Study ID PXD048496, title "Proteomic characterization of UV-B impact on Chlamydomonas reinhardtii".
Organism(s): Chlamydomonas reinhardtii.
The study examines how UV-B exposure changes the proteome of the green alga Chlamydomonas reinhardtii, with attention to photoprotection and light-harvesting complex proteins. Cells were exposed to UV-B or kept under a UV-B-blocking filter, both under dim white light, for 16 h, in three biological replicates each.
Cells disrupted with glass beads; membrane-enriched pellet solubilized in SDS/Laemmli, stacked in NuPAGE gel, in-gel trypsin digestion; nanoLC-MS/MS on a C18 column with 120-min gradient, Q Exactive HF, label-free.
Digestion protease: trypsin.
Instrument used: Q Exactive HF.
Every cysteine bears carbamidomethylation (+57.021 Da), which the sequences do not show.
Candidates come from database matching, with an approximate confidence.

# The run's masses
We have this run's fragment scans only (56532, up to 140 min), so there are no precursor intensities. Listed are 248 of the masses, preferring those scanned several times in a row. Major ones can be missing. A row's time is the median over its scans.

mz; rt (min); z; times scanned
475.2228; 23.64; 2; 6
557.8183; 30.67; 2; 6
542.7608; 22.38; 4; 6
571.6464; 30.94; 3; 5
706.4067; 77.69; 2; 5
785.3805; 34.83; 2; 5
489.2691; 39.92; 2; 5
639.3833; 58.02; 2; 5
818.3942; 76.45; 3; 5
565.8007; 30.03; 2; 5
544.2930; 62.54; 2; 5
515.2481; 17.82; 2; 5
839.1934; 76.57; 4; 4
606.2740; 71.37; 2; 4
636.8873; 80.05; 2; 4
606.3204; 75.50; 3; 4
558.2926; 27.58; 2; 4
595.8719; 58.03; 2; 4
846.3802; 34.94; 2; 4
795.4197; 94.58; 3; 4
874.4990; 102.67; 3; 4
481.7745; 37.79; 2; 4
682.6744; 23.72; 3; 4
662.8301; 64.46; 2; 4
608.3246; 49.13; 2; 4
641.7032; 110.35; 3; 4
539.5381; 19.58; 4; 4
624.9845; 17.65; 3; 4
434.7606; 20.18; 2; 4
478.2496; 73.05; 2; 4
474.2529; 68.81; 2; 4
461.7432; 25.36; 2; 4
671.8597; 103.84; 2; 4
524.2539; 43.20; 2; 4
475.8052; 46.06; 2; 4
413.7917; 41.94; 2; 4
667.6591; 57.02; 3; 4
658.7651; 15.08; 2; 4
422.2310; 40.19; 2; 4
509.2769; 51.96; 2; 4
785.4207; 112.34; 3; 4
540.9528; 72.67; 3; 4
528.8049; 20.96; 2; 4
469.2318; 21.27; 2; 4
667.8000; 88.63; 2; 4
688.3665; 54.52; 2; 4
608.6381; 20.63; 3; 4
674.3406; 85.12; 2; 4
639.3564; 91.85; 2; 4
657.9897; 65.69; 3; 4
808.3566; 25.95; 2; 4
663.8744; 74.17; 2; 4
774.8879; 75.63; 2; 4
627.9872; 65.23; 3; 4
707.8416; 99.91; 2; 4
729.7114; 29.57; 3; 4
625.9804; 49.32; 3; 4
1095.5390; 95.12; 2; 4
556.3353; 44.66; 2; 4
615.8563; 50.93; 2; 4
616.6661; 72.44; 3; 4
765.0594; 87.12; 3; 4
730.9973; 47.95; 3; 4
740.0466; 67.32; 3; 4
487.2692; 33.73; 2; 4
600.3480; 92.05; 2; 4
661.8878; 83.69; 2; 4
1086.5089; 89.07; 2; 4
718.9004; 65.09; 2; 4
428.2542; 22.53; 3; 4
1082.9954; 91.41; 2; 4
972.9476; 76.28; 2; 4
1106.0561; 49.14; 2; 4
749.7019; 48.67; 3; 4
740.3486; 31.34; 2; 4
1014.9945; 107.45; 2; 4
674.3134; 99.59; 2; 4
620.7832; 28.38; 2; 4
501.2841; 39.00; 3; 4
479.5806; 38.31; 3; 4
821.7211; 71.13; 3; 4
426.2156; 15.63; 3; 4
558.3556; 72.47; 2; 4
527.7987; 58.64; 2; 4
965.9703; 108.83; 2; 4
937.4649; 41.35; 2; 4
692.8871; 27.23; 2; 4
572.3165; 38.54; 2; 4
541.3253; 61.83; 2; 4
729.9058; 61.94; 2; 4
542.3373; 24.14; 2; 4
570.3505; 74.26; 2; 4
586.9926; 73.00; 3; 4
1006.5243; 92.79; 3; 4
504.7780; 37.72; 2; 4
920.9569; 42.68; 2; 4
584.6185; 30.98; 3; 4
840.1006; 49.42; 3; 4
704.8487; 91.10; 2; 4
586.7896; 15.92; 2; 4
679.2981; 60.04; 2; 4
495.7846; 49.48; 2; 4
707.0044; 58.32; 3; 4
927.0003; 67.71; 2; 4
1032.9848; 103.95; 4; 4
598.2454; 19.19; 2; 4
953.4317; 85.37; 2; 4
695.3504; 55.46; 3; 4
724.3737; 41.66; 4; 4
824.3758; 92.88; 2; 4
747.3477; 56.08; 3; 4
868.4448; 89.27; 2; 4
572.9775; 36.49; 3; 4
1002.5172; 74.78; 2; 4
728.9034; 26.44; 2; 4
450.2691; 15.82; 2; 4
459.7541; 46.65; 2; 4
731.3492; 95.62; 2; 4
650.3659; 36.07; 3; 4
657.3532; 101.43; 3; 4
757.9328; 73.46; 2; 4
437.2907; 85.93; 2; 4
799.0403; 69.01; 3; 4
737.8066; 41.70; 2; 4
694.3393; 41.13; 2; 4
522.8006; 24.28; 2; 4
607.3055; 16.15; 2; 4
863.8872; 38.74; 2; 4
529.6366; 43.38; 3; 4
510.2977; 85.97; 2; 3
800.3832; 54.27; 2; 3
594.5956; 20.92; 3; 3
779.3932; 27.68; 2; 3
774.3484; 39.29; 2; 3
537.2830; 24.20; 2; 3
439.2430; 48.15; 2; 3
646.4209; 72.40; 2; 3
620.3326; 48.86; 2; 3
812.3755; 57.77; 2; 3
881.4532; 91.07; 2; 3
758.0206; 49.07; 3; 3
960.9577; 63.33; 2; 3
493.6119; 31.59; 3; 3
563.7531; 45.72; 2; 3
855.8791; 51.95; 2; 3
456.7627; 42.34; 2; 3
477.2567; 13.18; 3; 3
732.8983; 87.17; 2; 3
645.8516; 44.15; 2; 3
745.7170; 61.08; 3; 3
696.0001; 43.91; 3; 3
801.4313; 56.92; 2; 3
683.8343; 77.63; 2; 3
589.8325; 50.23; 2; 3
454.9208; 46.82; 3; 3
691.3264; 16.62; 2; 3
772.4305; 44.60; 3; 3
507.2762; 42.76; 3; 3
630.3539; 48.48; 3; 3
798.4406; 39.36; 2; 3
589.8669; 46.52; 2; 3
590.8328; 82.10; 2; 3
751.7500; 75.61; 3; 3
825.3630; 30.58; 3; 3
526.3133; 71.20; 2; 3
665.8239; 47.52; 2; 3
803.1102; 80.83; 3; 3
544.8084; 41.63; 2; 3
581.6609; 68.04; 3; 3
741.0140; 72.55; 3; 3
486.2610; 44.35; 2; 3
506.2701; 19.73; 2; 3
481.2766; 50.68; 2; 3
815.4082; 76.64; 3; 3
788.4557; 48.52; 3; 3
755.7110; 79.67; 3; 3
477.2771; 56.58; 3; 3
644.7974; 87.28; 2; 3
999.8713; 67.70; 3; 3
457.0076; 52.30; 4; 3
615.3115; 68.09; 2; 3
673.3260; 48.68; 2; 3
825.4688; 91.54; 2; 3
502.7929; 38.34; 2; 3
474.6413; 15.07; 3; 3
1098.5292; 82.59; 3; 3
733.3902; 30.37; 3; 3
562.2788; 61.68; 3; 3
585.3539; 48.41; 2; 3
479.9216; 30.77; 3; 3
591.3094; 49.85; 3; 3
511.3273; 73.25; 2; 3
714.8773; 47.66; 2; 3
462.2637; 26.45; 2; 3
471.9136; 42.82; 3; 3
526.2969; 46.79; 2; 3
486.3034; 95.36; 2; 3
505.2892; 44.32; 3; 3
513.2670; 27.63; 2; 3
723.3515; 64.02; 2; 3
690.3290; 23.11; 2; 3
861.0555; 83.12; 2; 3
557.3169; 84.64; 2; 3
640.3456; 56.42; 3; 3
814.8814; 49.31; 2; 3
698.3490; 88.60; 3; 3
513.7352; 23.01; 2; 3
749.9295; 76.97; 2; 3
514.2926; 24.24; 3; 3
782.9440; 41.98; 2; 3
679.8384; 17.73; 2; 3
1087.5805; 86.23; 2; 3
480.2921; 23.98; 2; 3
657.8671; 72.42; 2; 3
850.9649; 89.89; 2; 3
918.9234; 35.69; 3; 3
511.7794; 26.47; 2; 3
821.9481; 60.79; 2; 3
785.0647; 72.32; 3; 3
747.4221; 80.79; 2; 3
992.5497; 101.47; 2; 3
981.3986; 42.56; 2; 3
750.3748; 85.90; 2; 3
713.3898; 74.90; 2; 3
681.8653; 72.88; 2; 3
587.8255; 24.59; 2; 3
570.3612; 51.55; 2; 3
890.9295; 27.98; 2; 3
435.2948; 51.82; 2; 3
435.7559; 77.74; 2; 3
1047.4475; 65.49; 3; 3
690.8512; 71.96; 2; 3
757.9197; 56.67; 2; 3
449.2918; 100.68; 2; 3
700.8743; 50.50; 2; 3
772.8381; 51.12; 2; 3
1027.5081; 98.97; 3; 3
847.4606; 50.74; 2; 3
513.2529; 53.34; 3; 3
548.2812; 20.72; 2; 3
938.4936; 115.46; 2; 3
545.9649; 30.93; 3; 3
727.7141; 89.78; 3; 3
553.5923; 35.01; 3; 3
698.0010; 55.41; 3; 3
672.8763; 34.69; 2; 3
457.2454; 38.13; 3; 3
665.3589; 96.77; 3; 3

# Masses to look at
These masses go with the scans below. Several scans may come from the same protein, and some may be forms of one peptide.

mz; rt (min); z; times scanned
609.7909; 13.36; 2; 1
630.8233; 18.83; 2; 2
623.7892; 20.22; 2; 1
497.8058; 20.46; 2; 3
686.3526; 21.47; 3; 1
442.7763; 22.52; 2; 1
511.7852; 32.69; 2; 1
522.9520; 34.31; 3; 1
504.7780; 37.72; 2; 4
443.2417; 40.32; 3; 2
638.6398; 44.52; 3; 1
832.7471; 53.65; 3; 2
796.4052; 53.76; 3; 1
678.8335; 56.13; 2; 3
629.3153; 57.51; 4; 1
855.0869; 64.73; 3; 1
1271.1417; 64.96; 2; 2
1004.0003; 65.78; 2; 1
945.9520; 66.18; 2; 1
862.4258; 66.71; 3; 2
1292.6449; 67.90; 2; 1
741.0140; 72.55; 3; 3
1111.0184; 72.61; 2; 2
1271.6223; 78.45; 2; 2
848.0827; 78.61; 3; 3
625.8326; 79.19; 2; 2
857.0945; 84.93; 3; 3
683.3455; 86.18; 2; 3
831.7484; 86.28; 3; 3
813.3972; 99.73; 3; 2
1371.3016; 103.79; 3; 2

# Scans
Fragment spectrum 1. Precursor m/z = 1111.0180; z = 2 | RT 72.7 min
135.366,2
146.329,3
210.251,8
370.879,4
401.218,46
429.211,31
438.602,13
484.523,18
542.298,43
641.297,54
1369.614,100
Peaks accounted for: [(641.297, "y5"), (429.211, "b4"), (542.298, "b5"), (401.218, "a4")]
Shortlist:
  (pyro)-QFGIIVM(ox)TTSAGIM(ox)DHEEAR - toss-up, 60%
From: Uncharacterized protein (CHLRE_05g234637v5, A8JE07), if the peptide is right

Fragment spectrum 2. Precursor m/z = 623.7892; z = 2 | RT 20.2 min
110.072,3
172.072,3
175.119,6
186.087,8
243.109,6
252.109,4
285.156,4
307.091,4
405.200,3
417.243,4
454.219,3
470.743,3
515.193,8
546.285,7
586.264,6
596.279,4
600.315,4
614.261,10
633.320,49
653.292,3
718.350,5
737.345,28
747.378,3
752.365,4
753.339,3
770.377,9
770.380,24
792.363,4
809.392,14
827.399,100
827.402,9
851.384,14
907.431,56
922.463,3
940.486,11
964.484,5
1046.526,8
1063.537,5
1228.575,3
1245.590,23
Peaks accounted for: [(175.119, "y1"), (417.243, "y3"), (546.285, "y4"), (633.320, "y5"), (770.380, "y6"), (827.399, "y7"), (940.486, "y8"), (470.743, "y8^2"), (307.091, "b2"), (614.261, "b5"), (752.365, "y6-H2O"), (753.339, "y6-NH3"), (809.392, "y7-H2O"), (405.200, "y7-H2O^2"), (922.463, "y8-H2O"), (586.264, "a5"), (110.072, "immonium H")]
Shortlist:
  (fo)-YDIGHSEIER - very likely, 90%
From: Uncharacterized protein (CHLRE_05g234637v5, A8JE07)

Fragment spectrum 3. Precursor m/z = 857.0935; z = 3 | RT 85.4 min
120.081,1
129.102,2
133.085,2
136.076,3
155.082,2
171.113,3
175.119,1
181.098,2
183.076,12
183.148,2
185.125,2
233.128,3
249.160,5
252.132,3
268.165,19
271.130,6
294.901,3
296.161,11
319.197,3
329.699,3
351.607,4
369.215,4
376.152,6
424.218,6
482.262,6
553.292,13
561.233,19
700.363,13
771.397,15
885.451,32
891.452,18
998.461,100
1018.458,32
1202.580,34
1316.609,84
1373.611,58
Peaks accounted for: [(319.197, "y3"), (482.262, "y4"), (553.292, "y5"), (700.363, "y6"), (771.397, "y7"), (885.451, "y8"), (183.076, "b2"), (296.161, "b3"), (424.218, "b4"), (1018.458, "b9"), (1202.580, "b11"), (1316.609, "b12"), (129.102, "y1-H2O"), (155.082, "a2"), (268.165, "a3"), (171.113, "AV internal"), (369.215, "PTAV internal"), (120.081, "immonium F"), (136.076, "immonium Y")]
Shortlist:
  (fo)-GPIQNLDDHLANPTAVNAFAYATK - very likely, 85%
From: Chlorophyll a-b binding protein, chloroplastic (cabII-2, Q9AXF6)

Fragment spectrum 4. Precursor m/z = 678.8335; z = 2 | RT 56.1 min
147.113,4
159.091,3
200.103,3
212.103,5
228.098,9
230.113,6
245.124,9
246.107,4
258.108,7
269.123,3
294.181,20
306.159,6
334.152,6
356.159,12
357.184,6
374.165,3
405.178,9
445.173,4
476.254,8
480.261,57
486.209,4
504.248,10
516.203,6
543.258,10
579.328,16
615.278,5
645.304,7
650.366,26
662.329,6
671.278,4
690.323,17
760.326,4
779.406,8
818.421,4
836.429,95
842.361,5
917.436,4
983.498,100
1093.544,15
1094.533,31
Peaks accounted for: [(147.113, "y1"), (294.181, "y2"), (480.261, "y3"), (579.328, "y4"), (650.366, "y5"), (779.406, "y6"), (836.429, "y7"), (983.498, "y8"), (246.107, "b3"), (374.165, "b4"), (818.421, "y7-H2O"), (1093.544, "y9-H2O"), (1094.533, "y9-NH3"), (228.098, "b3-H2O"), (356.159, "b4-H2O"), (760.326, "b8-H2O"), (212.103, "TQ-H2O internal"), (230.113, "TQ internal"), (258.108, "GEA internal"), (306.159, "WF-CO internal"), (334.152, "WF internal"), (405.178, "FGEA internal"), (159.091, "immonium W")]
Shortlist:
  SGTQFGEAVWFK - near certain, 99%
From: a variant or close relative of Chlorophyll a-b binding protein, chloroplastic (cabII-2, Q9AXF6)

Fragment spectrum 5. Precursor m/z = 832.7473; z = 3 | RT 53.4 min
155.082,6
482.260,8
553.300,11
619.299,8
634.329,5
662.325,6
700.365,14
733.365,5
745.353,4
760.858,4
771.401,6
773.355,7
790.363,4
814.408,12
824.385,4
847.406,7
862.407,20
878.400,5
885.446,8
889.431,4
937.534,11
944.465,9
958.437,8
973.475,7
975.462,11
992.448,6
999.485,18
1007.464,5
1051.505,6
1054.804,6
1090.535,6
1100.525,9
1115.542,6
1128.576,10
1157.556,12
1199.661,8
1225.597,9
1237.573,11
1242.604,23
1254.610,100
Peaks accounted for: [(482.260, "y4"), (553.300, "y5"), (700.365, "y6"), (771.401, "y7"), (885.446, "y8"), (999.485, "y9"), (1100.525, "y10"), (1157.556, "y11"), (1254.610, "y12"), (155.082, "b2"), (944.465, "b9"), (1128.576, "b11"), (1242.604, "b12"), (1237.573, "y12-NH3"), (619.299, "y12-NH3^2"), (790.363, "b8-NH3"), (1225.597, "b12-NH3")]
Shortlist:
  GPLQNLSD(-h2o)HLANPGTNNAFAYATK - likely, 65%
  GPLQNLS(-h2o)DHLANPGTNNAFAYATK - long shot, 20%
From: a variant or close relative of Chlorophyll a-b binding protein, chloroplastic (cabII-2, Q9AXF6)

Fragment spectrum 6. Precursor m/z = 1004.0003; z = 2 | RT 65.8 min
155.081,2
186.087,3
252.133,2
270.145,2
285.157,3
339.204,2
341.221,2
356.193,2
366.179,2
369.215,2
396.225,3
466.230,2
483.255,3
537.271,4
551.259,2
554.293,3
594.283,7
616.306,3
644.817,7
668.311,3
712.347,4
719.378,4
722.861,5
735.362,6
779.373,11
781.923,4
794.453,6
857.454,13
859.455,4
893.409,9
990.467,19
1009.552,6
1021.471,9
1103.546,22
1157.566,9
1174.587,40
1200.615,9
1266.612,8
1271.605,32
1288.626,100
Peaks accounted for: [(719.378, "y7"), (155.081, "b2"), (396.225, "b4"), (990.467, "b9"), (1103.546, "b10"), (1174.587, "b11"), (1288.626, "b12"), (644.817, "b12^2"), (779.373, "b15^2"), (1157.566, "b11-NH3"), (1271.605, "b12-NH3"), (735.362, "b14-NH3^2"), (186.087, "AN internal"), (252.133, "PTA-H2O internal"), (270.145, "PTA internal"), (285.157, "AVN internal"), (339.204, "PIQ internal"), (356.193, "IQN internal"), (366.179, "DHL internal"), (369.215, "PTAV internal"), (483.255, "PTAVN internal"), (554.293, "PTAVNA internal")]
Shortlist:
  GPIQNLDDHLANPTAVNAF - very likely, 90%
From: Chlorophyll a-b binding protein, chloroplastic (cabII-2, Q9AXF6)

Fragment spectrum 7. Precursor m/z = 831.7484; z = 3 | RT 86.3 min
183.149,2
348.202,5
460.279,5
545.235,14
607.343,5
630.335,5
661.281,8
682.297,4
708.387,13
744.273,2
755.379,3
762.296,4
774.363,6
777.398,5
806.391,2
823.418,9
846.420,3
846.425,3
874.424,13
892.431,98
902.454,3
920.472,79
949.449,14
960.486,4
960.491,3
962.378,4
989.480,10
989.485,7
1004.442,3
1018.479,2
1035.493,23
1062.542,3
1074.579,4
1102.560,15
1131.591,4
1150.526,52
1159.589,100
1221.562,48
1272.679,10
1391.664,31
Peaks accounted for: [(460.279, "y4"), (607.343, "y5"), (708.387, "y6"), (823.418, "y7"), (920.472, "y8"), (1035.493, "y9"), (1150.526, "y10"), (1221.562, "y11"), (1391.664, "y13"), (348.202, "b3"), (630.335, "b7"), (777.398, "b8"), (892.431, "b9"), (989.485, "b10"), (1102.560, "b11"), (1159.589, "b12"), (1272.679, "b13"), (806.391, "y7-NH3"), (902.454, "y8-H2O"), (1018.479, "y9-NH3"), (874.424, "b9-H2O"), (183.149, "a2"), (1131.591, "a12"), (545.235, "PGGAFD internal"), (661.281, "PDTFAE internal")]
Shortlist:
  PLHPGGAFDPLGLADDPDTFAELK - near certain, 99%
From: Chlorophyll a-b binding protein, chloroplastic (cabII-2, Q9AXF6)

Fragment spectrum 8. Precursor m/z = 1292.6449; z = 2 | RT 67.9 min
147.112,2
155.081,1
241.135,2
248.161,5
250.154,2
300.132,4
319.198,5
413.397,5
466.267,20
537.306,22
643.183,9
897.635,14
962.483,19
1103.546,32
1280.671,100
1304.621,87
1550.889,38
Peaks accounted for: [(147.112, "y1"), (248.161, "y2"), (319.198, "y3"), (466.267, "y4"), (537.306, "y5"), (1280.671, "y12"), (155.081, "b2"), (1103.546, "b10"), (1304.621, "b12"), (250.154, "b3-H2O"), (300.132, "NNA internal")]
Shortlist:
  GPIQNLDDHLSNPTVNNAFAFATK - very likely, 90%
From: a variant or close relative of Chlorophyll a-b binding protein, chloroplastic (cabII-2, Q9AXF6)

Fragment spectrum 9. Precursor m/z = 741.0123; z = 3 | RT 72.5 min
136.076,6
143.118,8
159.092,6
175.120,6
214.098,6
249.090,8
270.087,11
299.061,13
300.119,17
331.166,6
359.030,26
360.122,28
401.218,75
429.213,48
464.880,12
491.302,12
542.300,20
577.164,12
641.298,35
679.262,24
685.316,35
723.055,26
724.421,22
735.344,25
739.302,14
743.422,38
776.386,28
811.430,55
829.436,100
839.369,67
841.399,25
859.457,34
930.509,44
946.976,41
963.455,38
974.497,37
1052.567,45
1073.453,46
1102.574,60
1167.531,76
Peaks accounted for: [(175.120, "y1"), (641.298, "y5"), (1073.453, "y9"), (429.213, "b4"), (542.300, "b5"), (739.302, "y6-NH3"), (839.369, "y7-CH4SO"), (401.218, "a4"), (735.344, "prec-NH3^3")]
Shortlist:
  (pyro)-QFGIIVM(ox)TTSAGIM(ox)DHEEAR - very likely, 90%
From: Uncharacterized protein (CHLRE_05g234637v5, A8JE07)

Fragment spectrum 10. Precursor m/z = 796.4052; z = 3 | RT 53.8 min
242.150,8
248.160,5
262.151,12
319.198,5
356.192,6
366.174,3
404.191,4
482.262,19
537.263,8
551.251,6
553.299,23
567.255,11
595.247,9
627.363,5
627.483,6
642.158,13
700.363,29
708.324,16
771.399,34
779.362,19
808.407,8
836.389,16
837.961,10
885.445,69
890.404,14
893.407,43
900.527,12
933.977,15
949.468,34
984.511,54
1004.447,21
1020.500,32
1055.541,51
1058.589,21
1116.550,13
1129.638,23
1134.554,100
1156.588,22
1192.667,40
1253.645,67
Compared with scan 3, the neutral mass is about 182.06 Da lighter. Shared peaks include that scan's y3, y4, y5, y6, y7 and y8. Moved by the same mass: that scan's b4 to 242.150 (b2 here), b9 to 836.389 (b7 here), b11 to 1020.500 (b9 here), b12 to 1134.554 (b10 here).
Peaks accounted for: [(248.160, "y2"), (319.198, "y3"), (482.262, "y4"), (553.299, "y5"), (700.363, "y6"), (771.399, "y7"), (885.445, "y8"), (984.511, "y9"), (1055.541, "y10"), (1156.588, "y11"), (1253.645, "y12"), (242.150, "b2"), (356.192, "b3"), (836.389, "b7"), (949.468, "b8"), (1020.500, "b9"), (1134.554, "b10"), (1116.550, "b10-H2O"), (366.174, "DHL internal"), (404.191, "NAFA internal")]
Shortlist:
  IQNLDDHLANPTAVNAFAYATK - near certain, 99%
From: Chlorophyll a-b binding protein, chloroplastic (cabII-2, Q9AXF6)

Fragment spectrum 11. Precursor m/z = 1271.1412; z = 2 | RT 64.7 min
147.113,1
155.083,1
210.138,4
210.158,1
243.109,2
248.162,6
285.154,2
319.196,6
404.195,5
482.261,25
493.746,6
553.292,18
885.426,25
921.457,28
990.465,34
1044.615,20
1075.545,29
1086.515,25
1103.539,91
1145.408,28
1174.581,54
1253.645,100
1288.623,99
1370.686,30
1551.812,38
Against scan 3, this peptide measures about 27.99 Da lighter. Recurring here: that scan's y3, y4 and y5. Shifted by that mass: scan 3's b2 to 155.083, b9 to 990.465, b11 to 1174.581, b12 to 1288.623.
Peaks accounted for: [(147.113, "y1"), (248.162, "y2"), (319.196, "y3"), (482.261, "y4"), (553.292, "y5"), (1253.645, "y12"), (1551.812, "y15"), (155.083, "b2"), (990.465, "b9"), (1103.539, "b10"), (1174.581, "b11"), (1288.623, "b12"), (921.457, "b18^2"), (1086.515, "b10-NH3"), (1075.545, "a10"), (243.109, "QN internal"), (285.154, "AVN internal"), (404.195, "NAFA internal")]
Shortlist:
  GPIQNLDDHLANPTAVNAFAYATK - very likely, 90%
From: Chlorophyll a-b binding protein, chloroplastic (cabII-2, Q9AXF6)

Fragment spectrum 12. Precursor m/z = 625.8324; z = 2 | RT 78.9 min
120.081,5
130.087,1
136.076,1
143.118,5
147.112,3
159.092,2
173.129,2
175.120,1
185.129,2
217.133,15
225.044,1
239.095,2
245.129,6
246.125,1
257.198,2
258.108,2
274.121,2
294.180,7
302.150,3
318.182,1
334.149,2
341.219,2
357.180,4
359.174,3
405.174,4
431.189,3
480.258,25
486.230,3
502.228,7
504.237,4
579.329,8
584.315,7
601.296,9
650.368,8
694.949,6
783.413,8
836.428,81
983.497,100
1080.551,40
Peaks accounted for: [(147.112, "y1"), (294.180, "y2"), (480.258, "y3"), (579.329, "y4"), (650.368, "y5"), (836.428, "y7"), (983.497, "y8"), (1080.551, "y9"), (601.296, "b6"), (130.087, "y1-NH3"), (143.118, "a2"), (217.133, "PF-CO internal"), (245.129, "PF internal"), (258.108, "GEA internal"), (302.150, "PFG internal"), (405.174, "FGEA internal"), (431.189, "PFGE internal"), (486.230, "EAVW internal"), (502.228, "PFGEA internal"), (120.081, "immonium F"), (159.092, "immonium W")]
Shortlist:
  GIPFGEAVWFK - near certain, 99%
From: Chlorophyll a-b binding protein, chloroplastic (cabII-2, Q9AXF6)

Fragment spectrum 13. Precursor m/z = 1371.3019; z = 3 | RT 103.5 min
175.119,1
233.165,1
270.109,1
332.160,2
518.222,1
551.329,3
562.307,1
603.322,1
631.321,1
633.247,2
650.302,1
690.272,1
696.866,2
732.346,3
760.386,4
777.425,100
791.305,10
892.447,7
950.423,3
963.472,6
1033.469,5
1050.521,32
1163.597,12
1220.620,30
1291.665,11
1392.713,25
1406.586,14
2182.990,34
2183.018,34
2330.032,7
Peaks accounted for: [(175.119, "y1"), (551.329, "y4"), (777.425, "y6"), (892.447, "y7"), (963.472, "y8"), (1050.521, "y9"), (1163.597, "y10"), (1220.620, "y11"), (1291.665, "y12"), (1392.713, "y13"), (696.866, "y13^2"), (2182.990, "y20"), (2330.032, "y21"), (562.307, "b5"), (950.423, "b9"), (760.386, "y6-NH3"), (631.321, "b6-H2O"), (1033.469, "b10-H2O"), (233.165, "a2"), (270.109, "PGD internal"), (332.160, "PFS internal"), (518.222, "PFSEG internal"), (633.247, "PFSEGD internal")]
Shortlist:
  FLGPFSEGDTPAYLTGEFPGDYGWDTAGLSADPETFKR - very likely, 90%
From: Chlorophyll a-b binding protein, chloroplastic (cabII-2, Q9AXF6)

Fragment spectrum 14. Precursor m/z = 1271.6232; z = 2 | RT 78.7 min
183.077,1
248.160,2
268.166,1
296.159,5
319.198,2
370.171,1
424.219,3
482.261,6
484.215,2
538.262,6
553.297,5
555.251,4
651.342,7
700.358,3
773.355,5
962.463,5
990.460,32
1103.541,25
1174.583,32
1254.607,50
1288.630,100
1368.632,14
Peaks accounted for: [(248.160, "y2"), (319.198, "y3"), (482.261, "y4"), (553.297, "y5"), (700.358, "y6"), (1254.607, "y12"), (1368.632, "y13"), (183.077, "b2"), (296.159, "b3"), (424.219, "b4"), (538.262, "b5"), (651.342, "b6"), (990.460, "b9"), (1103.541, "b10"), (1174.583, "b11"), (1288.630, "b12"), (268.166, "a3"), (962.463, "a9"), (370.171, "NPGT internal"), (484.215, "PGTNN internal"), (555.251, "PGTNNA internal")]
Shortlist:
  (fo)-GPLQNLSDHLANPGTNNAFAYATK - very likely, 90%
From: a variant or close relative of Chlorophyll a-b binding protein, chloroplastic (cabII-2, Q9AXF6)

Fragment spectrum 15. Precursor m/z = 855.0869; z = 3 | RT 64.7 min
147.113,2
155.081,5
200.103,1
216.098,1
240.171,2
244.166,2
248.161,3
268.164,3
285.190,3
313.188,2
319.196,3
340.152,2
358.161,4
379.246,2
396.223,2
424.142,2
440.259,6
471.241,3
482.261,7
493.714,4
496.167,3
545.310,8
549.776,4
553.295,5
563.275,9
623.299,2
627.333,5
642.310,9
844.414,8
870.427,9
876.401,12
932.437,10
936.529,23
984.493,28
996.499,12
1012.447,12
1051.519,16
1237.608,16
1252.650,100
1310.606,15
Relative to scan 11, this peptide measures about 21.97 Da heavier. Shared peaks include scan 11's b2, y1, y2, y3, y4 and y5. Moved by the same mass, divided by the ion's charge: that scan's b9 to 1012.447, b12 to 1310.606, b18^2 to 932.437.
Peaks accounted for: [(147.113, "y1"), (248.161, "y2"), (319.196, "y3"), (482.261, "y4"), (553.295, "y5"), (627.333, "y12^2"), (155.081, "b2"), (268.164, "b3"), (396.223, "b4"), (1012.447, "b9"), (563.275, "b10^2"), (1310.606, "b12"), (932.437, "b18^2"), (240.171, "a3")]
Shortlist:
  GPIQNLDDHLANPTAVNAFAYATK + a sodium ion in place of a proton (+21.982 Da) (site open) - very likely, 90%
From: Chlorophyll a-b binding protein, chloroplastic (cabII-2, Q9AXF6)

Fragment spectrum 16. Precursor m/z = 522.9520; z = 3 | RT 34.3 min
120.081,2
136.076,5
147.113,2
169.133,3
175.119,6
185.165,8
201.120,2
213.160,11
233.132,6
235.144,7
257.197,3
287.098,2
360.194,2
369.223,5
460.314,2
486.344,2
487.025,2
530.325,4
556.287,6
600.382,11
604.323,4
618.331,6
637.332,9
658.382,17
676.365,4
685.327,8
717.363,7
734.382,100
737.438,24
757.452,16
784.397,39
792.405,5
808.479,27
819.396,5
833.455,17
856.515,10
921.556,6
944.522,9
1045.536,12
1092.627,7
Peaks accounted for: [(175.119, "y1"), (486.344, "y4"), (600.382, "y5"), (737.438, "y6"), (369.223, "y6^2"), (808.479, "y7"), (921.556, "y8"), (1092.627, "y10"), (604.323, "y11^2"), (360.194, "b3"), (233.132, "a2"), (287.098, "DGN internal")]
Shortlist:
  M(ox)LVDGNLAHNVLVR - near certain, 99%
From: NADH dehydrogenase [ubiquinone] 1 alpha subcomplex subunit 12 (CHLRE_11g467767v5, Q6UP31)

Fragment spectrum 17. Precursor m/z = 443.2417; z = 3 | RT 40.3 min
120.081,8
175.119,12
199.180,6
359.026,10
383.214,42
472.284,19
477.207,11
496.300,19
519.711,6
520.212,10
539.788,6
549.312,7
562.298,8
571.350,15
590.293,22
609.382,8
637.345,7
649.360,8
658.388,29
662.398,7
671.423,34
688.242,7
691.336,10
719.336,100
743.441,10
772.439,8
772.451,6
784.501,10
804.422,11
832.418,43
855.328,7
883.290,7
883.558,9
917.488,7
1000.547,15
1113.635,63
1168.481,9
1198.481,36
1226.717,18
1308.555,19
Peaks accounted for: [(175.119, "y1"), (383.214, "y3"), (496.300, "y4"), (609.382, "y5"), (477.207, "b3"), (590.293, "b4"), (719.336, "b5"), (832.418, "b6"), (562.298, "a4"), (691.336, "a5"), (804.422, "a6")]
Shortlist:
  (fo)-YRELELIHAR - likely, 75%
From: Chlorophyll a-b binding protein, chloroplastic (cabII-2, Q9AXF6), if the peptide is right

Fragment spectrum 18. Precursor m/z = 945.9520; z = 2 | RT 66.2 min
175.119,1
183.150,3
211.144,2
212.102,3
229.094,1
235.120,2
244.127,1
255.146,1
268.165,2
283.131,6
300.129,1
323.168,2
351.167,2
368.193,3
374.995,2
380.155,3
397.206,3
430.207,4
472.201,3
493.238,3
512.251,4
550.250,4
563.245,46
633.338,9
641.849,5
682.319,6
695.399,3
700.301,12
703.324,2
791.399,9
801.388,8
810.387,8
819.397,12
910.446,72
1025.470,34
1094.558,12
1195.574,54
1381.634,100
Peaks accounted for: [(563.245, "y6"), (700.301, "y7"), (910.446, "y9"), (1025.470, "y10"), (1195.574, "y12"), (1381.634, "y14"), (300.129, "b4"), (682.319, "y14-H2O^2"), (380.155, "b5-NH3"), (493.238, "b6-NH3"), (183.150, "PL-CO internal"), (211.144, "PL internal"), (212.102, "GGP internal"), (229.094, "NGG internal"), (235.120, "HP internal"), (268.165, "GPL internal"), (397.206, "PLGE internal"), (430.207, "PGGAF internal")]
Shortlist:
  ANGGPLGEGLDPLHPGGAFD - very likely, 90%
From: Chlorophyll a-b binding protein, chloroplastic (cabII-2, Q9AXF6)

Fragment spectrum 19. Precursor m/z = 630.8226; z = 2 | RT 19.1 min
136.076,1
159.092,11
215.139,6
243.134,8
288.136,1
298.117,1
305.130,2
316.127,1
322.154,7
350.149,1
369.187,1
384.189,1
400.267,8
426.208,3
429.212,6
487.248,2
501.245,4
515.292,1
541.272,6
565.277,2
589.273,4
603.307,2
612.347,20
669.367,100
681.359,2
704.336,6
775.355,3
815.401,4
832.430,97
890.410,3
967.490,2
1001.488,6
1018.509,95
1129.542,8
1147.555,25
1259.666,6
Peaks accounted for: [(400.267, "y3"), (515.292, "y4"), (612.347, "y5"), (669.367, "y6"), (832.430, "y7"), (1018.509, "y8"), (1147.555, "y9"), (243.134, "b2"), (429.212, "b3"), (815.401, "y7-NH3"), (1001.488, "y8-NH3"), (501.245, "y8-NH3^2"), (1129.542, "y9-H2O"), (565.277, "y9-H2O^2"), (215.139, "a2"), (288.136, "EW-CO internal"), (298.117, "EW-H2O internal"), (316.127, "EW internal"), (322.154, "WY-CO internal"), (350.149, "WY internal"), (369.187, "PDR internal"), (426.208, "GPDR internal"), (136.076, "immonium Y"), (159.092, "immonium W")]
Shortlist:
  IEWYGPDRPK - near certain, 99%
From: Chlorophyll a-b binding protein, chloroplastic (cabII-2, Q9AXF6)

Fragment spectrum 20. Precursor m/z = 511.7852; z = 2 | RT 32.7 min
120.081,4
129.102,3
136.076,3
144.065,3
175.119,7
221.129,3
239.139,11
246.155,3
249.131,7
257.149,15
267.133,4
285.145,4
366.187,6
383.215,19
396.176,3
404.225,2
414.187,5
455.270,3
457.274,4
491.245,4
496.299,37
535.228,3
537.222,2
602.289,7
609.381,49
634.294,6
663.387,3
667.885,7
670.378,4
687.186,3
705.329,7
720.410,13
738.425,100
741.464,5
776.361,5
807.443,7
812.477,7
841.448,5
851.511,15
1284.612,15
Peaks accounted for: [(175.119, "y1"), (246.155, "y2"), (383.215, "y3"), (496.299, "y4"), (609.381, "y5"), (738.425, "y6"), (851.511, "y7"), (285.145, "b2"), (414.187, "b3"), (366.187, "y3-NH3"), (720.410, "y6-H2O"), (267.133, "b2-H2O"), (396.176, "b3-H2O"), (144.065, "a1"), (257.149, "a2")]
Shortlist:
  (ac)-ELELIHAR - very likely, 85%
From: Chlorophyll a-b binding protein, chloroplastic (cabII-2, Q9AXF6)

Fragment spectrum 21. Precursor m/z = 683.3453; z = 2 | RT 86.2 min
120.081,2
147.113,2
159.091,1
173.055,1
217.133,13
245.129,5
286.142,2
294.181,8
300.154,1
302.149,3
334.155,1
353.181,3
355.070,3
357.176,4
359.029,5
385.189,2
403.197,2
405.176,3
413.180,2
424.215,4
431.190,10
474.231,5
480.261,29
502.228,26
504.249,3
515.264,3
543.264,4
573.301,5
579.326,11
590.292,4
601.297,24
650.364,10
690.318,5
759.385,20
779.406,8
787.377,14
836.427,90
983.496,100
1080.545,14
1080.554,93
Relative to scan 12, the neutral mass is about 115.03 Da heavier. Shared peaks include that scan's y1, y2, y3, y4, y5, y7, y8 and y9.
Peaks accounted for: [(147.113, "y1"), (294.181, "y2"), (480.261, "y3"), (579.326, "y4"), (650.364, "y5"), (779.406, "y6"), (836.427, "y7"), (983.496, "y8"), (1080.554, "y9"), (173.055, "b2"), (286.142, "b3"), (217.133, "PF-CO internal"), (245.129, "PF internal"), (300.154, "EAV internal"), (302.149, "PFG internal"), (334.155, "WF internal"), (357.176, "GEAV internal"), (405.176, "FGEA internal"), (431.190, "PFGE internal"), (502.228, "PFGEA internal"), (601.297, "PFGEAV internal"), (120.081, "immonium F"), (159.091, "immonium W")]
Shortlist:
  N(deam)GIPFGEAVWFK - near certain, 98%
From: Chlorophyll a-b binding protein, chloroplastic (cabII-2, Q9AXF6)

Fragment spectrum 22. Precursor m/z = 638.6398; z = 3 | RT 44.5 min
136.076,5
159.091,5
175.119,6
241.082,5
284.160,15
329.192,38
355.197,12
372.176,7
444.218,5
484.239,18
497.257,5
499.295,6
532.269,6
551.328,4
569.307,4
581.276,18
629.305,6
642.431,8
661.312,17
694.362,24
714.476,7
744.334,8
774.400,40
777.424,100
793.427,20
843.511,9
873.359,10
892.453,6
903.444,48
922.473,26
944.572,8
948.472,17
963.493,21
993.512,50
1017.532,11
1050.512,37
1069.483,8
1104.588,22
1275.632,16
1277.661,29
Relative to scan 13, this peptide measures about 2197.99 Da lighter. Shared peaks include that scan's y1, y4, y6, y7, y8 and y9.
Peaks accounted for: [(175.119, "y1"), (551.328, "y4"), (777.424, "y6"), (892.453, "y7"), (963.493, "y8"), (1050.512, "y9"), (136.076, "immonium Y"), (159.091, "immonium W")]
Shortlist:
  YGWDTAGLSADPETFKR - very likely, 90%
From: Chlorophyll a-b binding protein, chloroplastic (cabII-2, Q9AXF6)

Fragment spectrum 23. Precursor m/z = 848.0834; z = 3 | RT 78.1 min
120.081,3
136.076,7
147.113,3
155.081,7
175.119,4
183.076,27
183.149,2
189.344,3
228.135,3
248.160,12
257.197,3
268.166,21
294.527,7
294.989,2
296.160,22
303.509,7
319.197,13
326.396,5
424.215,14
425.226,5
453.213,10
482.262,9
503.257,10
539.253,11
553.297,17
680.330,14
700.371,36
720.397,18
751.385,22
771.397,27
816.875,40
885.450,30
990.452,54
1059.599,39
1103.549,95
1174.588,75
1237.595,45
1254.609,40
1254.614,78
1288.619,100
The same neutral mass as scan 14, at another charge. Shared peaks include that scan's b11, b12, y2, y3, y4, y5, y6 and y12.
Peaks accounted for: [(147.113, "y1"), (248.160, "y2"), (319.197, "y3"), (482.262, "y4"), (553.297, "y5"), (700.371, "y6"), (771.397, "y7"), (885.450, "y8"), (1254.609, "y12"), (183.076, "b2"), (296.160, "b3"), (424.215, "b4"), (990.452, "b9"), (1103.549, "b10"), (1174.588, "b11"), (1288.619, "b12"), (1237.595, "y12-NH3"), (155.081, "a2"), (268.166, "a3"), (228.135, "NL internal"), (453.213, "AFAY internal"), (120.081, "immonium F"), (136.076, "immonium Y")]
Shortlist:
  (fo)-GPLQNLSDHLANPGTNNAFAYATK - very likely, 90%
From: a variant or close relative of Chlorophyll a-b binding protein, chloroplastic (cabII-2, Q9AXF6)

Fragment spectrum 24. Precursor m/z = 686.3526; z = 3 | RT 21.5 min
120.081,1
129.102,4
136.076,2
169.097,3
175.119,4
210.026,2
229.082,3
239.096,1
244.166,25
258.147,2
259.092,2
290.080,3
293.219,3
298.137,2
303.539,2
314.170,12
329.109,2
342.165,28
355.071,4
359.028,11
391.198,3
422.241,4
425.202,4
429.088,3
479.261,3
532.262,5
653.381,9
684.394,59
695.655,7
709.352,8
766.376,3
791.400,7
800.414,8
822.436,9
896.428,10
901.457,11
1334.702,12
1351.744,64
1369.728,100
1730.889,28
Peaks accounted for: [(175.119, "y1"), (1351.744, "y13"), (822.436, "y15^2"), (1730.889, "y16"), (901.457, "y17^2"), (1334.702, "y13-NH3"), (136.076, "immonium Y")]
Shortlist:
  SAPASYEPPVSLSASGRPQR - very likely, 90%
From: Uncharacterized protein (CHLRE_09g400050v5, A0A2K3DCX4)

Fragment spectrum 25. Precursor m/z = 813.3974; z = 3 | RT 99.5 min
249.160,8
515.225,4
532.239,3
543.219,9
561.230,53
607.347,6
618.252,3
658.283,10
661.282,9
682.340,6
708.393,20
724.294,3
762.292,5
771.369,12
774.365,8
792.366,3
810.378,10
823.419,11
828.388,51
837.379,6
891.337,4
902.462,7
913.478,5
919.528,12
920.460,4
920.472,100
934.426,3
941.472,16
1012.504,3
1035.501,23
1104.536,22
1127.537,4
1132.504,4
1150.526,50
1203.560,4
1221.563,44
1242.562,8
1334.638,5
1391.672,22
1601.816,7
Peaks accounted for: [(607.347, "y5"), (708.393, "y6"), (823.419, "y7"), (920.472, "y8"), (1035.501, "y9"), (1150.526, "y10"), (1221.563, "y11"), (1334.638, "y12"), (1391.672, "y13"), (1601.816, "y15"), (837.379, "b8"), (934.426, "b9"), (1104.536, "b11"), (902.462, "y8-H2O"), (1203.560, "y11-H2O"), (249.160, "a2"), (532.239, "PDTFA internal"), (561.230, "PGGSFD internal"), (661.282, "PDTFAE internal")]
Shortlist:
  LYPGGSFDPLGLADDPDTFAELK - near certain, 99%
From: a variant or close relative of Chlorophyll a-b binding protein, chloroplastic (cabII-2, Q9AXF6)

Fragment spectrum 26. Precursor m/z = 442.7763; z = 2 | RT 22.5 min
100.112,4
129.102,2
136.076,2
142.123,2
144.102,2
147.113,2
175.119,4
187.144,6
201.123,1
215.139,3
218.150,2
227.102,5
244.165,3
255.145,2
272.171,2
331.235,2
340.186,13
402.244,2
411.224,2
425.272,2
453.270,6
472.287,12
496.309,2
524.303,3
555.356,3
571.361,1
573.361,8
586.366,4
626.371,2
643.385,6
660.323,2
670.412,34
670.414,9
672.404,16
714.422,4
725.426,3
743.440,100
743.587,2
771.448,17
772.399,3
Peaks accounted for: [(147.113, "y1"), (218.150, "y2"), (331.235, "y3"), (573.361, "y5"), (670.414, "y6"), (215.139, "b2"), (129.102, "y1-H2O"), (201.123, "y2-NH3"), (555.356, "y5-H2O"), (187.144, "a2")]
Shortlist:
  ITPELLAK - toss-up, 45%
  LTPELLAK - toss-up, 45%
From: Chlorophyll a-b binding protein, chloroplastic (cabII-2, Q9AXF6)

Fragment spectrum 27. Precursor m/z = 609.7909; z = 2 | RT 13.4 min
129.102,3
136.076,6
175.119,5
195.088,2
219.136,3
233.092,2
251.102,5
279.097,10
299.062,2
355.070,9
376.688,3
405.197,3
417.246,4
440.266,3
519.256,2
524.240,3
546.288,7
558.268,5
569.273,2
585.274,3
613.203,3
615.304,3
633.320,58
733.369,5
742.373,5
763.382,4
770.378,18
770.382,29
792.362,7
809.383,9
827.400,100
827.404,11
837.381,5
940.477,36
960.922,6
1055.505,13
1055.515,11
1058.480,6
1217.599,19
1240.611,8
Against scan 2, the neutral mass is about 28.00 Da lighter. Recurring here: that scan's y1, y3, y4, y5, y6, y7 and y8. Shifted by that mass: that scan's b2 to 279.097.
Peaks accounted for: [(175.119, "y1"), (417.246, "y3"), (546.288, "y4"), (633.320, "y5"), (770.378, "y6"), (827.400, "y7"), (940.477, "y8"), (1055.515, "y9"), (279.097, "b2"), (615.304, "y5-H2O"), (376.688, "y6-H2O^2"), (809.383, "y7-H2O"), (405.197, "y7-H2O^2"), (519.256, "y9-H2O^2"), (251.102, "a2"), (195.088, "GH internal"), (136.076, "immonium Y")]
Shortlist:
  YDIGHSEIER - near certain, 99%
From: Uncharacterized protein (CHLRE_05g234637v5, A8JE07)

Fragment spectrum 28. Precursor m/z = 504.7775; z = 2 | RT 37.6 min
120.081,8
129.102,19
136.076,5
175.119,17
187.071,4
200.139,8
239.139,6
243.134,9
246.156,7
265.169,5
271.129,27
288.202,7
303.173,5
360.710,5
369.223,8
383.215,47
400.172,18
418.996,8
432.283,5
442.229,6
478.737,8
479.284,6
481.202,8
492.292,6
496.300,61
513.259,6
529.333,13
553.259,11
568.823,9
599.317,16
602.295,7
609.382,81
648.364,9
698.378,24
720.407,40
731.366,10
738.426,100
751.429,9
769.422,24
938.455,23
Against scan 20, this peptide measures about 14.02 Da lighter. The peaks in common include scan 20's y1, y2, y3, y4, y5 and y6. Moved by the same mass: that scan's b2 to 271.129, b3 to 400.172.
Peaks accounted for: [(175.119, "y1"), (246.156, "y2"), (383.215, "y3"), (496.300, "y4"), (609.382, "y5"), (738.426, "y6"), (271.129, "b2"), (400.172, "b3"), (513.259, "b4"), (360.710, "y6-H2O^2"), (243.134, "a2")]
Shortlist:
  (fo)-ELELIHAR - very likely, 85%
From: Chlorophyll a-b binding protein, chloroplastic (cabII-2, Q9AXF6)

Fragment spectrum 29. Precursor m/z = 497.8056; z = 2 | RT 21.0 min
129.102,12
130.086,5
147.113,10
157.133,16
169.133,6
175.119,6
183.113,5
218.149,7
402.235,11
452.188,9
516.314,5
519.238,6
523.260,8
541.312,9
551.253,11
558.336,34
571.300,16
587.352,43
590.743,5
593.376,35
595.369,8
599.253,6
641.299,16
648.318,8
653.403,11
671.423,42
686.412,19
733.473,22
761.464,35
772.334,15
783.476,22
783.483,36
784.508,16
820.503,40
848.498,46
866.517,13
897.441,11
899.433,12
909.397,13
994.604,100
Peaks accounted for: [(147.113, "y1"), (402.235, "y4"), (558.336, "y5"), (671.423, "y6"), (784.508, "y7"), (593.376, "b5"), (761.464, "b7"), (848.498, "b8"), (129.102, "y1-H2O"), (130.086, "y1-NH3"), (541.312, "y5-NH3"), (653.403, "y6-H2O"), (183.113, "a2"), (733.473, "a7"), (820.503, "a8"), (994.604, "prec")]
Shortlist:
  (pyro)-QVLLRPASK - near certain, 99%
From: Uncharacterized protein (CHLRE_05g234637v5, A8JE07)

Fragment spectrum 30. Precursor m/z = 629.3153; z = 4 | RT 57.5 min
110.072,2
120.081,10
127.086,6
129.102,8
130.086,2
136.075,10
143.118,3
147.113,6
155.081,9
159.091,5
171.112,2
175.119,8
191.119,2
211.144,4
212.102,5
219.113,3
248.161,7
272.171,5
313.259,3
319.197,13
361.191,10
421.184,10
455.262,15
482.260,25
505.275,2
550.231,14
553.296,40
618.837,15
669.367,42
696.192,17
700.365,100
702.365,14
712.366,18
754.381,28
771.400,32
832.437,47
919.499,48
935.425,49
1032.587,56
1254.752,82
Against scan 23, this peptide measures about 28.00 Da lighter. Shared peaks include scan 23's y1, y2, y3, y4, y5, y6 and y7. Shifted by that mass: that scan's b2 to 155.081.
Peaks accounted for: [(147.113, "y1"), (248.161, "y2"), (319.197, "y3"), (482.260, "y4"), (553.296, "y5"), (700.365, "y6"), (771.400, "y7"), (155.081, "b2"), (129.102, "y1-H2O"), (130.086, "y1-NH3"), (754.381, "y7-NH3"), (127.086, "a2"), (110.072, "immonium H"), (120.081, "immonium F"), (136.075, "immonium Y")]
Shortlist:
  GPLQNLSDHLANPGTNNAFAYATK - very likely, 90%
From: a variant or close relative of Chlorophyll a-b binding protein, chloroplastic (cabII-2, Q9AXF6)

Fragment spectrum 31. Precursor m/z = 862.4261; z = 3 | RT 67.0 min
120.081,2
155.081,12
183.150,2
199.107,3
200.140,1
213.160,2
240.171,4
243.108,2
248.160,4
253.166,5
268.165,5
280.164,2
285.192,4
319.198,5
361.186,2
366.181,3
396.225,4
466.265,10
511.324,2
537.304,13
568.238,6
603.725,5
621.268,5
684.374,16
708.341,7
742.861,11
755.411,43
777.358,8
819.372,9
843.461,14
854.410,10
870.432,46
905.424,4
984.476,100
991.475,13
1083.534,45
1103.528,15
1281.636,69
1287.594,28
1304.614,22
Compared with scan 8, the neutral mass is about 0.98 Da heavier. The peaks in common include that scan's b2, b10, b12, y2, y3, y4 and y5. Moved by the same mass: scan 8's y12 to 1281.636.
Peaks accounted for: [(248.160, "y2"), (319.198, "y3"), (466.265, "y4"), (537.304, "y5"), (684.374, "y6"), (755.411, "y7"), (870.432, "y8"), (984.476, "y9"), (1083.534, "y10"), (1281.636, "y12"), (155.081, "b2"), (268.165, "b3"), (396.225, "b4"), (1103.528, "b10"), (1304.614, "b12"), (1287.594, "b12-NH3"), (742.861, "b14-H2O^2"), (240.171, "a3"), (199.107, "PT internal"), (243.108, "QN internal"), (366.181, "FAF internal"), (120.081, "immonium F")]
Shortlist:
  GPIQNLDDHLSNPTVNN(deam)AFAFATK - very likely, 95%
From: a variant or close relative of Chlorophyll a-b binding protein, chloroplastic (cabII-2, Q9AXF6)

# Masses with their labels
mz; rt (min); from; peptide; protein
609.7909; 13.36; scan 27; YDIGHSEIER; Uncharacterized protein (A8JE07)
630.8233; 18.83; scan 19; IEWYGPDRPK; cabII-2
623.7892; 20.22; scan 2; (fo)-YDIGHSEIER; Uncharacterized protein (A8JE07)
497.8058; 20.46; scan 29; (pyro)-QVLLRPASK; Uncharacterized protein (A8JE07)
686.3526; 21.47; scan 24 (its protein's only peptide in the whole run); SAPASYEPPVSLSASGRPQR; Uncharacterized protein (A0A2K3DCX4) (rests on one peptide)
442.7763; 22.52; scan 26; ITPELLAK (I or L uncertain); cabII-2
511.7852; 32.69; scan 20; (ac)-ELELIHAR; cabII-2
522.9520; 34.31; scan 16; M(ox)LVDGNLAHNVLVR; NADH dehydrogenase [ubiquinone] 1 alpha subcomplex subunit 12 (Q6UP31)
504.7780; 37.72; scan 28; (fo)-ELELIHAR; cabII-2
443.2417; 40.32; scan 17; (fo)-YRELELIHAR (uncertain); cabII-2, if the peptide is right
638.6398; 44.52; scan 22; YGWDTAGLSADPETFKR; cabII-2
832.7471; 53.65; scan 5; GPLQNLSD(-h2o)HLANPGTNNAFAYATK (site uncertain); a variant or close relative of cabII-2
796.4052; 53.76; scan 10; IQNLDDHLANPTAVNAFAYATK; cabII-2
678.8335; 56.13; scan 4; SGTQFGEAVWFK; a variant or close relative of cabII-2
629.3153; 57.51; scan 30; GPLQNLSDHLANPGTNNAFAYATK; a variant or close relative of cabII-2
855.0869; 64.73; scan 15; GPIQNLDDHLANPTAVNAFAYATK and a sodium ion in place of a proton (+21.982 Da), position not fixed by the fragments; cabII-2
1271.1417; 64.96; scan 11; GPIQNLDDHLANPTAVNAFAYATK; cabII-2
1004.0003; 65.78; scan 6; GPIQNLDDHLANPTAVNAF; cabII-2
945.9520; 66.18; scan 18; ANGGPLGEGLDPLHPGGAFD; cabII-2
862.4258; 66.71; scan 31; GPIQNLDDHLSNPTVNN(deam)AFAFATK; a variant or close relative of cabII-2
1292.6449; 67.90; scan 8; GPIQNLDDHLSNPTVNNAFAFATK; a variant or close relative of cabII-2
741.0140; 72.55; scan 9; (pyro)-QFGIIVM(ox)TTSAGIM(ox)DHEEAR; Uncharacterized protein (A8JE07)
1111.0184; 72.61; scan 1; (pyro)-QFGIIVM(ox)TTSAGIM(ox)DHEEAR (uncertain); Uncharacterized protein (A8JE07), if the peptide is right
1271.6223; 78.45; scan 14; (fo)-GPLQNLSDHLANPGTNNAFAYATK; a variant or close relative of cabII-2
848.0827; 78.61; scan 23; (fo)-GPLQNLSDHLANPGTNNAFAYATK; a variant or close relative of cabII-2
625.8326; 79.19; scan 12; GIPFGEAVWFK; cabII-2
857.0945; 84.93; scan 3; (fo)-GPIQNLDDHLANPTAVNAFAYATK; cabII-2
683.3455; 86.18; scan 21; N(deam)GIPFGEAVWFK; cabII-2
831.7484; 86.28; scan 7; PLHPGGAFDPLGLADDPDTFAELK; cabII-2
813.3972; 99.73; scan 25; LYPGGSFDPLGLADDPDTFAELK; a variant or close relative of cabII-2
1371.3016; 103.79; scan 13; FLGPFSEGDTPAYLTGEFPGDYGWDTAGLSADPETFKR; cabII-2

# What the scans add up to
- Scans 2, 9, 27 and 29: 3 peptides of Uncharacterized protein (CHLRE_05g234637v5, A8JE07). These scans cover residues 24-32, 79-88 and 98-117 of its 130 residues. Scan 1 may belong here too.
- Scans 3, 4, 5, 6, 7, 8, 10, 11, 12, 13, 14, 15, 18, 19, 20, 21, 22, 23, 25, 26, 28, 30 and 31: 16 peptides of Chlorophyll a-b binding protein, chloroplastic (cabII-2, Q9AXF6) or of its close relatives. Scan 17 may belong here too.